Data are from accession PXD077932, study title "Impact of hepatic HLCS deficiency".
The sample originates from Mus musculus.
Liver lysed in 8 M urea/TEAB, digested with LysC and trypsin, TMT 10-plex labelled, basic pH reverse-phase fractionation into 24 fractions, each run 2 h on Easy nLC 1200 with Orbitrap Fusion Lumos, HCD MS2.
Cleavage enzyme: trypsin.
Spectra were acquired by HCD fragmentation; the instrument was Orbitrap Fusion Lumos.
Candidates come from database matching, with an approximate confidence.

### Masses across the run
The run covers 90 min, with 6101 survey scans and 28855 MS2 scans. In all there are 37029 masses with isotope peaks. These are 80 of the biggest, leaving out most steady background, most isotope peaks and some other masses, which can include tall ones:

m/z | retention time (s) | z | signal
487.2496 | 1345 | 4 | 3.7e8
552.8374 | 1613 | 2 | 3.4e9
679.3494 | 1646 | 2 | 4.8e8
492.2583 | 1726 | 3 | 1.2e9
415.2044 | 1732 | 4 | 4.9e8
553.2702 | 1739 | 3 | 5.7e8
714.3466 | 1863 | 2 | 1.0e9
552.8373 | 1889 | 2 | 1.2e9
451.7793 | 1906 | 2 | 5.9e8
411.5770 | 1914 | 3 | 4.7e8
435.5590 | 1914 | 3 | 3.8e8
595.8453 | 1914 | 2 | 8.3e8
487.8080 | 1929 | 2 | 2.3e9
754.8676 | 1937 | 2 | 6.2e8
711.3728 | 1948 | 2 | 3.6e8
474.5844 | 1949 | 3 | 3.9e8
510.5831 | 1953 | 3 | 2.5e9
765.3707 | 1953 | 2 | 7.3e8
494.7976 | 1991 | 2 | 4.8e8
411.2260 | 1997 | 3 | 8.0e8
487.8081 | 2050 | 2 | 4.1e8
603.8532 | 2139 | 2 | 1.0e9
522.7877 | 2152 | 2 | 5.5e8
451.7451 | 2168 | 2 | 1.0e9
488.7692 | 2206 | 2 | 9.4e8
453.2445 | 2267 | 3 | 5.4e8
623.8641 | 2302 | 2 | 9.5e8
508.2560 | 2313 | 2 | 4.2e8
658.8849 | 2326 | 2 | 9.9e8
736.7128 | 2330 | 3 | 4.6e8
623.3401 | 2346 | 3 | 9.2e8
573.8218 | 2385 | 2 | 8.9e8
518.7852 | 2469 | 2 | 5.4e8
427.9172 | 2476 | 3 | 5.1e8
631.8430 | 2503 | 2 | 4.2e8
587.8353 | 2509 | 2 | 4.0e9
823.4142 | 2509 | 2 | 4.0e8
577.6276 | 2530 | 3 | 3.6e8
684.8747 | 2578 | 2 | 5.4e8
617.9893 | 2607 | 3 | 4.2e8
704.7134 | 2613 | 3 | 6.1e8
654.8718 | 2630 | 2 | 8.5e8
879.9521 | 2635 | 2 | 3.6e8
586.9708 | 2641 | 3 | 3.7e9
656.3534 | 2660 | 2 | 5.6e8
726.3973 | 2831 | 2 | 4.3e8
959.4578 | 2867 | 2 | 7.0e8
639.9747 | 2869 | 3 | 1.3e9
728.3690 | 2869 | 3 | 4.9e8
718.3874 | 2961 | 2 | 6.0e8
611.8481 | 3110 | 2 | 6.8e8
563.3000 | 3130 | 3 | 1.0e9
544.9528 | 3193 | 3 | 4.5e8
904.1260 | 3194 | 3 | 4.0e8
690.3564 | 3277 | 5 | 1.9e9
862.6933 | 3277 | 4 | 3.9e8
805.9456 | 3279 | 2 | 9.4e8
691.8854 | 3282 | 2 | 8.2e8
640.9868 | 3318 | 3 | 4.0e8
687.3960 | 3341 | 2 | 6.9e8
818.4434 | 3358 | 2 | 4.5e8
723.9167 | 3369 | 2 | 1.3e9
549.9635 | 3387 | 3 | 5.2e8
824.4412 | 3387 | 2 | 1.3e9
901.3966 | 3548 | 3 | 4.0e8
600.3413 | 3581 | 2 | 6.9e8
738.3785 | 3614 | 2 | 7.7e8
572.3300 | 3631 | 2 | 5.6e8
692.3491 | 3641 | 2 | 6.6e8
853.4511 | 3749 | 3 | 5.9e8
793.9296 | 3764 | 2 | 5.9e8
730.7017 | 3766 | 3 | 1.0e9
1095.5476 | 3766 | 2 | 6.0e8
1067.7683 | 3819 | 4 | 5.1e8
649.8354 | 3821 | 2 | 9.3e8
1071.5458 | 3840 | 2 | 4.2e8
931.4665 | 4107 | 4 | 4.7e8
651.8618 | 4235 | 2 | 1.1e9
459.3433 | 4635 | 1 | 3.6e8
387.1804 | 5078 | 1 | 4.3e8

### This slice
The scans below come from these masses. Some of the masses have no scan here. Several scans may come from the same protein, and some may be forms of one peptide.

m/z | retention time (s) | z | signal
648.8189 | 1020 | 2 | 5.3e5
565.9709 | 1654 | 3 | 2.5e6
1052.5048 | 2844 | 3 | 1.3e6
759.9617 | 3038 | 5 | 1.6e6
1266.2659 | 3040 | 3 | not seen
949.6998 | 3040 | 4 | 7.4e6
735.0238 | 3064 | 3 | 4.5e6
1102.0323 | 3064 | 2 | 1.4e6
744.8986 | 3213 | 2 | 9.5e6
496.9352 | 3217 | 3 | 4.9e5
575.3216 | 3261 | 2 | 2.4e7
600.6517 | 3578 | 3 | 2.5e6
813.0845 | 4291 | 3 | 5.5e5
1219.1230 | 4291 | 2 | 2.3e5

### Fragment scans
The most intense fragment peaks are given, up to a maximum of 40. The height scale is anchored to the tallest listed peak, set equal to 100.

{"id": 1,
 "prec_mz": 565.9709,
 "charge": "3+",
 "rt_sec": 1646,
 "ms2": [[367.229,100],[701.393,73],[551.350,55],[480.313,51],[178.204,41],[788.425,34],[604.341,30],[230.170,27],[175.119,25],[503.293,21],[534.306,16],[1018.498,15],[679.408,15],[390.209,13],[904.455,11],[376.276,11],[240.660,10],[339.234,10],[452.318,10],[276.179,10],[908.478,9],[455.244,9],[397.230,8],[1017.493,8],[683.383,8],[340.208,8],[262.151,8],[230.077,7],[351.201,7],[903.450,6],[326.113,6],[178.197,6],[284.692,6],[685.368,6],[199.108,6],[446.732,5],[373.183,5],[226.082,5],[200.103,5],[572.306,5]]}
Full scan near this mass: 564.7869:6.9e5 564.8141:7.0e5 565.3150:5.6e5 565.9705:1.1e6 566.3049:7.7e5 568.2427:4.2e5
Peak annotations: 367.229 [b1], 701.393 [y6], 551.350 [b3], 480.313 [b2], 788.425 [y7], 604.341 [y5], 230.170 [tag ion], 175.119 [y1], 503.293 [y4], 679.408 [b4], 390.209 [y3], 240.660 [b2(2+)], 339.234 [a1], 452.318 [a2], 276.179 [b3(2+)], 908.478 [b6], 397.230 [b5(2+)], 1017.493 [y9], 683.383 [y6-18], 340.208 [b4(2+)], 262.151 [y2], 230.077 [internal ND], 351.201 [y6(2+)], 903.450 [y8], 199.108 [internal PT], 373.183 [y3-17], 200.103 [internal AQ]
ID: (tmt)-HIAQNDSPTLQSR
ID confidence: secure, 99%
Source protein: Serine/threonine-protein kinase TAO3 (Taok3, Q8BYC6)

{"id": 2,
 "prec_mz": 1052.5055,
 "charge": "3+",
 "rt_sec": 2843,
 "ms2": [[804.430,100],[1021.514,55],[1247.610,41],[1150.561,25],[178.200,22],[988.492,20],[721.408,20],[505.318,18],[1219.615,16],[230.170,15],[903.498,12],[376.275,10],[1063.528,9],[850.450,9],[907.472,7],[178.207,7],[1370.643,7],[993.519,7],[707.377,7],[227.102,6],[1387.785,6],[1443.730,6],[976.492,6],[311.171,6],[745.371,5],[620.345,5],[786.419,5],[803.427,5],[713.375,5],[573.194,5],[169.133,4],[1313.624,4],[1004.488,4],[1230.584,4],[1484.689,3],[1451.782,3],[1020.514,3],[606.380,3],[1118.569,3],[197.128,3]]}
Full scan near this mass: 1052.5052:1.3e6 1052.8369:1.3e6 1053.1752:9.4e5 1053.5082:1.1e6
Peak annotations: 804.430 [y5], 1021.514 [b7], 1247.610 [b9], 1150.561 [y8], 721.408 [b4], 505.318 [y2], 1219.615 [a9], 230.170 [tag ion], 903.498 [y6], 376.275 [y1], 1063.528 [y7], 850.450 [b5], 907.472 [b6], 1370.643 [y10], 993.519 [a7], 707.377 [y4], 227.102 [internal PE], 1443.730 [b11], 311.171 [internal PVN], 620.345 [y3], 786.419 [y5-18], 169.133 [internal PV-28], 1313.624 [y9], 1004.488 [b7-17], 1230.584 [b9-17], 1484.689 [y11], 606.380 [b3], 1118.569 [b8], 197.128 [internal PV]
ID: K(tmt)FTDEGNPEPVNNNGYSC(cam)VPSDEK(tmt)
ID confidence: probable, 95%
Source protein: Solute carrier organic anion transporter family member 1B2 (Slco1b2, Q9JJL3)

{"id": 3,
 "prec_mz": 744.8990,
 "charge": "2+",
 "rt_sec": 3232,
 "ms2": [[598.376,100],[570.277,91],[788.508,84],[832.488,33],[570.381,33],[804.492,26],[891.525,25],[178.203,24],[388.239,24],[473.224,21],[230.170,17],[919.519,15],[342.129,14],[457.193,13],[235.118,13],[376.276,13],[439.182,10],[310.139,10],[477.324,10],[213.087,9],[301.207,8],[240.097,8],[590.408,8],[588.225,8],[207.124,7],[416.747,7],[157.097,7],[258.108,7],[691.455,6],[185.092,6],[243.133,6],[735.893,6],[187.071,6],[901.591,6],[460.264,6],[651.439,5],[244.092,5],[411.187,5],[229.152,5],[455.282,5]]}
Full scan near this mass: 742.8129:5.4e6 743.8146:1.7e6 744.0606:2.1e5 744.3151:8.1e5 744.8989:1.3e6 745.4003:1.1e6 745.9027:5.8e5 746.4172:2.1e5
Peak annotations: 598.376 [b4], 570.277 [y5], 832.488 [b6], 570.381 [a4], 804.492 [a6], 891.525 [a7], 388.239 [b2], 473.224 [y4], 230.170 [tag ion], 919.519 [b7], 342.129 [internal PDE], 235.118 [internal PH], 439.182 [internal PPDE], 310.139 [internal PPD], 213.087 [internal PD], 301.207 [b1], 207.124 [internal PH-28], 416.747 [b6(2+)], 157.097 [internal SP-28], 185.092 [internal SP], 243.133 [y2-18], 735.893 [parent-18(2+)], 460.264 [b7(2+)]
ID: (tmt)-ASPLPHSPPDEL
ID confidence: secure, 99%
Source protein: Protein canopy homolog 3 (Cnpy3, Q9DAU1)

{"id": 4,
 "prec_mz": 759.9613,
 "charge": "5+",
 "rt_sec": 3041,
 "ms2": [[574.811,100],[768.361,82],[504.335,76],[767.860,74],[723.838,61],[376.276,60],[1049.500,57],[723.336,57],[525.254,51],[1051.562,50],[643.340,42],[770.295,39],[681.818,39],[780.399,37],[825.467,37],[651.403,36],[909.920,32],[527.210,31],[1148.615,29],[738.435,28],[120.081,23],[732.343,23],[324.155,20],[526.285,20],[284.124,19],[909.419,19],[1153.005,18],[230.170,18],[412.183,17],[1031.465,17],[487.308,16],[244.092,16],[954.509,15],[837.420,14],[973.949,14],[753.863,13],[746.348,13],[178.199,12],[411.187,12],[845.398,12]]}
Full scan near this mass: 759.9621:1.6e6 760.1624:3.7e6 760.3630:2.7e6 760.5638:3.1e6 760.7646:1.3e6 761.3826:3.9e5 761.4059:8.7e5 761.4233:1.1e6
Peak annotations: 574.811 [y8(2+)], 768.361 [b12(2+) isotope], 504.335 [y2], 767.860 [b12(2+)], 723.838 [b11-18(2+) isotope], 376.276 [y1], 1049.500 [b7], 723.336 [b11-18(2+)], 525.254 [b7(2+)], 1051.562 [y7], 643.340 [b3], 681.818 [b10(2+)], 780.399 [b4], 825.467 [y5], 651.403 [y3], 909.920 [b15(2+) isotope], 527.210 [internal PGEQD], 1148.615 [y8], 738.435 [y4], 120.081 [Imm-F], 732.343 [b11(2+)], 324.155 [internal PPE], 526.285 [y7(2+)], 284.124 [internal PGE], 909.419 [b15(2+)], 230.170 [tag ion], 412.183 [internal PGEQ], 487.308 [y2-17], 244.092 [internal QD], 954.509 [y6], 837.420 [b5], 411.187 [internal PDPT]
ID: (tmt)-EFHHGPDPTDTAPGEQDQDVASSPPESSFQK(tmt)
ID confidence: secure, 99%
Source protein: Endoplasmic reticulum resident protein 44 (Erp44, Q9D1Q6)

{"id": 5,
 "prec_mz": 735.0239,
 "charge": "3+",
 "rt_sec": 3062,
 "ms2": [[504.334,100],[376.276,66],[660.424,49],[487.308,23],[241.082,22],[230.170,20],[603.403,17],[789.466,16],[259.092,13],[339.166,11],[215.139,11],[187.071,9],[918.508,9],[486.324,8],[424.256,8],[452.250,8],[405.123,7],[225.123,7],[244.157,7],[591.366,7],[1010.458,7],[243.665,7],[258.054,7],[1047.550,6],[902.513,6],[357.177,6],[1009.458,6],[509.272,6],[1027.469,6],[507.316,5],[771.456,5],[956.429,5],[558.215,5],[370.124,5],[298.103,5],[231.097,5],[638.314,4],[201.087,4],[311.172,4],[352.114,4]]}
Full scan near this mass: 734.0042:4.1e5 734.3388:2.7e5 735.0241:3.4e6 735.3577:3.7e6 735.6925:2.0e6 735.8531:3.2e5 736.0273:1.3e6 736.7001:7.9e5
Peak annotations: 504.334 [y2], 376.276 [y1], 660.424 [y4], 487.308 [y2-17], 241.082 [internal EE-18], 230.170 [tag ion], 603.403 [y3], 789.466 [y5], 259.092 [internal EE], 339.166 [b4-18], 215.139 [a2], 187.071 [internal GE], 918.508 [y6], 486.324 [y2-18], 452.250 [b5-18], 225.123 [b2-18], 244.157 [y2-17(2+)], 1010.458 [b11-18 isotope], 1047.550 [y7], 357.177 [b4], 1009.458 [b11-18], 509.272 [b6-18], 1027.469 [b11], 771.456 [y5-18], 956.429 [b10], 231.097 [internal EE-28], 638.314 [b7-18], 201.087 [internal AE]
ID: ELGGLGEDANAEEEEGVQK(tmt)
ID confidence: secure, 99%
Source protein: Protein canopy homolog 3 (Cnpy3, Q9DAU1)

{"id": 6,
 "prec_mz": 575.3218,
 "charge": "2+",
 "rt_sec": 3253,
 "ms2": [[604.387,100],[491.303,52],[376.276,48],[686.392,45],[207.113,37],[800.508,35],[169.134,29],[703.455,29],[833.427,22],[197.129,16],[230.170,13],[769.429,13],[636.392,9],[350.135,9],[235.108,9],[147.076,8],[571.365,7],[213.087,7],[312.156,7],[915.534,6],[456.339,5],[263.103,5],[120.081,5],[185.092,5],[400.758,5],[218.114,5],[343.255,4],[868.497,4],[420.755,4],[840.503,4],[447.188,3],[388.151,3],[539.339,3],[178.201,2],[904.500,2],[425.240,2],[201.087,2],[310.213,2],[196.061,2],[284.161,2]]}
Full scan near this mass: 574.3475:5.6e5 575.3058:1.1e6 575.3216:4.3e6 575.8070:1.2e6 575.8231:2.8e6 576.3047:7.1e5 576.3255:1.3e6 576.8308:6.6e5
Peak annotations: 604.387 [y3], 491.303 [y2], 376.276 [y1], 207.113 [a2], 800.508 [y5], 169.134 [internal PV-28], 703.455 [y4], 197.129 [internal PV], 230.170 [tag ion], 350.135 [b3], 235.108 [b2], 213.087 [internal DP], 312.156 [internal DPV], 915.534 [y6], 263.103 [internal FD], 120.081 [Imm-F], 185.092 [internal DP-28], 400.758 [y5(2+)], 447.188 [b4], 425.240 [internal DPVL], 310.213 [internal PVL]
ID: SFDPVLDK(tmt)
ID confidence: secure, 99%
Source protein: Ubiquinone biosynthesis O-methyltransferase, mitochondrial (Coq3, Q8BMS4)

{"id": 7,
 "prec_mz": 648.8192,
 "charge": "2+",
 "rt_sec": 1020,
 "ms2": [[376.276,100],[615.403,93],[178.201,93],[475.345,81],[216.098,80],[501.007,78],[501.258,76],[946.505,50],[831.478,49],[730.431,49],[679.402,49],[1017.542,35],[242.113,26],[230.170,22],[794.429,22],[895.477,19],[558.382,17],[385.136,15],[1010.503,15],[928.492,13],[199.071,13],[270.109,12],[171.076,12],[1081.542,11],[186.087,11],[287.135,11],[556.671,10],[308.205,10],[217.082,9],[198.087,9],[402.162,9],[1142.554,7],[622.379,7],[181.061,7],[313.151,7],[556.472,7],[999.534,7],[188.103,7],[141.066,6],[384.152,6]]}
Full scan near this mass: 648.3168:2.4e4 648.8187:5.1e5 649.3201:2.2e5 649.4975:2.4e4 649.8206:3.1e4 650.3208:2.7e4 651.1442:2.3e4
Peak annotations: 376.276 [y1], 615.403 [y4-64], 475.345 [y2], 216.098 [b2], 946.505 [y7-64], 831.478 [y6-64], 730.431 [y5-64], 679.402 [y4], 1017.542 [y8-64], 230.170 [tag ion], 794.429 [y5], 895.477 [y6], 558.382 [y3-64], 385.136 [b4-17], 1010.503 [y7], 199.071 [b2-17], 270.109 [b3-17], 1081.542 [y8], 186.087 [internal NA], 287.135 [b3], 217.082 [internal DT], 198.087 [b2-18], 402.162 [b4], 622.379 [y3], 188.103 [a2], 384.152 [b4-18]
ID: TNADTDGM(ox)VK(tmt)
ID confidence: secure, 99%
Source protein: Dihydrolipoyl dehydrogenase, mitochondrial (Dld, O08749)

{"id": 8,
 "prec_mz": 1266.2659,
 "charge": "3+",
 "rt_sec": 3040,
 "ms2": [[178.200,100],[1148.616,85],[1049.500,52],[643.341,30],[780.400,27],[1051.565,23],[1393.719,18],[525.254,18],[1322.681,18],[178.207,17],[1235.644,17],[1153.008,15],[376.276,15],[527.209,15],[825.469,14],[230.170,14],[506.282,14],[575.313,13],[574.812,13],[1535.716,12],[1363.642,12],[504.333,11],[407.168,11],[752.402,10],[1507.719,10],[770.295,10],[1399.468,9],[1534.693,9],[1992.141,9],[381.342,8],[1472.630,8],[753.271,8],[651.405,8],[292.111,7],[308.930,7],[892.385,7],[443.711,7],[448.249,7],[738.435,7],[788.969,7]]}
Peak annotations: 1148.616 [y8], 1049.500 [b7], 643.341 [b3], 780.400 [b4], 1051.565 [y7], 1393.719 [y11], 525.254 [b7(2+)], 1322.681 [y10], 1235.644 [y9], 376.276 [y1], 527.209 [internal PGEQD], 825.469 [y5], 230.170 [tag ion], 506.282 [b2], 575.313 [y8(2+) isotope], 574.812 [y8(2+)], 504.333 [y2], 407.168 [internal HGPD], 752.402 [a4], 651.405 [y3], 738.435 [y4]
ID: (tmt)-EFHHGPDPTDTAPGEQDQDVASSPPESSFQK(tmt) selected as M+1
ID confidence: secure, 98%
Source protein: Endoplasmic reticulum resident protein 44 (Erp44, Q9D1Q6)

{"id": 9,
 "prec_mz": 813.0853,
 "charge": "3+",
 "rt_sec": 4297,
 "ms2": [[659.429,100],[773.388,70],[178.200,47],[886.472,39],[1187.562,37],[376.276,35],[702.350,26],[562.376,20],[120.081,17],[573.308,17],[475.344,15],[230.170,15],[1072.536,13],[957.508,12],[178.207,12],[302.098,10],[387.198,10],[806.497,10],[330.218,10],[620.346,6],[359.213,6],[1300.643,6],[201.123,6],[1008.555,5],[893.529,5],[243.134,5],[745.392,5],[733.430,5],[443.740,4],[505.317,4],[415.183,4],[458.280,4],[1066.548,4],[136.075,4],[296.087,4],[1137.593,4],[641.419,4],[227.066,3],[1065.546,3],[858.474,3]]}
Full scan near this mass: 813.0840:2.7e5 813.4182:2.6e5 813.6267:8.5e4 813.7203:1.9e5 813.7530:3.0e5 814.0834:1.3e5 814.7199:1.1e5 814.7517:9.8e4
Peak annotations: 659.429 [y4], 773.388 [b5], 886.472 [b6], 1187.562 [b9], 376.276 [y1], 702.350 [b4], 562.376 [y3], 120.081 [Imm-F], 573.308 [b3], 475.344 [y2], 230.170 [tag ion], 1072.536 [b8], 957.508 [b7], 302.098 [internal ADD], 806.497 [y5], 330.218 [y4(2+)], 359.213 [b1], 1300.643 [b10], 1008.555 [y7], 893.529 [y6], 243.134 [internal LE], 745.392 [a5], 415.183 [internal VDEA], 458.280 [b2], 1137.593 [y8], 641.419 [y4-18], 858.474 [a6]
ID: (tmt)-EVDEALADDLEDSFPSVK(tmt)
ID confidence: secure, 99%
Source protein: Protein SAAL1 (Saal1, Q9D2C2)

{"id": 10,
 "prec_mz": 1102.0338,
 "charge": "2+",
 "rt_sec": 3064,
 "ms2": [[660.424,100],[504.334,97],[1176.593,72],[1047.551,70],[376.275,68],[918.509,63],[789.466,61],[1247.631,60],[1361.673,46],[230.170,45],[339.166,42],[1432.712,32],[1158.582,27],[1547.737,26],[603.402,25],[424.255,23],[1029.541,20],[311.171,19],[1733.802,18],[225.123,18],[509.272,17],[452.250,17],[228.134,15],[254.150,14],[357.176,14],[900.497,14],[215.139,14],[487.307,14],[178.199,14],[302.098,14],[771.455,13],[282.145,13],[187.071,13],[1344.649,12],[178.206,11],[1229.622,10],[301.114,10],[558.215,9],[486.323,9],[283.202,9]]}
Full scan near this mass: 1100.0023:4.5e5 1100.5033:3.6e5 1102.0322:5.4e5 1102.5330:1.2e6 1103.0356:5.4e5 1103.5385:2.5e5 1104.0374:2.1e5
Same neutral mass as scan 5, in a different charge state and at about the same time. Shared peaks include scan 5's b4, y1, y2, y3, y4, y5, y6 and y7.
Peak annotations: 660.424 [y4], 504.334 [y2], 1176.593 [y8], 1047.551 [y7], 376.275 [y1], 918.509 [y6], 789.466 [y5], 1247.631 [y9], 1361.673 [y10], 230.170 [tag ion], 339.166 [b4-18], 1432.712 [y11], 1158.582 [y8-18], 1547.737 [y12], 603.402 [y3], 1029.541 [y7-18], 1733.802 [y14], 225.123 [b2-18], 509.272 [b6-18], 452.250 [b5-18], 228.134 [internal VQ], 357.176 [b4], 900.497 [y6-18], 215.139 [a2], 487.307 [y2-17], 302.098 [internal GED], 771.455 [y5-18], 282.145 [b3-18], 187.071 [internal GE], 1344.649 [y10-17], 1229.622 [y9-18], 301.114 [internal DAN], 486.323 [y2-18]
ID: ELGGLGEDANAEEEEGVQK(tmt)
ID confidence: secure, 99%
Source protein: Protein canopy homolog 3 (Cnpy3, Q9DAU1)

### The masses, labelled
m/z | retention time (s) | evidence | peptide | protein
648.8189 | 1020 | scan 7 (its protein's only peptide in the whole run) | TNADTDGM(ox)VK(tmt) | Dld (rests on one peptide)
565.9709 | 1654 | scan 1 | (tmt)-HIAQNDSPTLQSR | Taok3
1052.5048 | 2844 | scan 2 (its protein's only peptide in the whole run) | K(tmt)FTDEGNPEPVNNNGYSC(cam)VPSDEK(tmt) | Slco1b2 (rests on one peptide)
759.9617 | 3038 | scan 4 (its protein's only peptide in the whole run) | (tmt)-EFHHGPDPTDTAPGEQDQDVASSPPESSFQK(tmt) | Erp44 (rests on one peptide)
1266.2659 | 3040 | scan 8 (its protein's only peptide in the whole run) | (tmt)-EFHHGPDPTDTAPGEQDQDVASSPPESSFQK(tmt) selected as M+1 | Erp44 (rests on one peptide)
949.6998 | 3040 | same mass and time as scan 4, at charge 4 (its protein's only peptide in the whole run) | (tmt)-EFHHGPDPTDTAPGEQDQDVASSPPESSFQK(tmt) | Erp44 (rests on one peptide)
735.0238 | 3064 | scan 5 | ELGGLGEDANAEEEEGVQK(tmt) | Cnpy3
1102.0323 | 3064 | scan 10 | ELGGLGEDANAEEEEGVQK(tmt) | Cnpy3
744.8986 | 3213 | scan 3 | (tmt)-ASPLPHSPPDEL | Cnpy3
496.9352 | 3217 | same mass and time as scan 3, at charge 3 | (tmt)-ASPLPHSPPDEL | Cnpy3
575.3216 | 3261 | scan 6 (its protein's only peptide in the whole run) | SFDPVLDK(tmt) | Coq3 (rests on one peptide)
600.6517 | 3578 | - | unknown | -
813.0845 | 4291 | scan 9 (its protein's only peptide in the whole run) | (tmt)-EVDEALADDLEDSFPSVK(tmt) | Saal1 (rests on one peptide)
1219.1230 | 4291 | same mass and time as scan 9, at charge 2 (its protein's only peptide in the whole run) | (tmt)-EVDEALADDLEDSFPSVK(tmt) | Saal1 (rests on one peptide)

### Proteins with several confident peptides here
- Scans 3, 5 and 10: 2 peptides of Protein canopy homolog 3 (Cnpy3, Q9DAU1). These scans cover residues 246-276 of its 276 residues.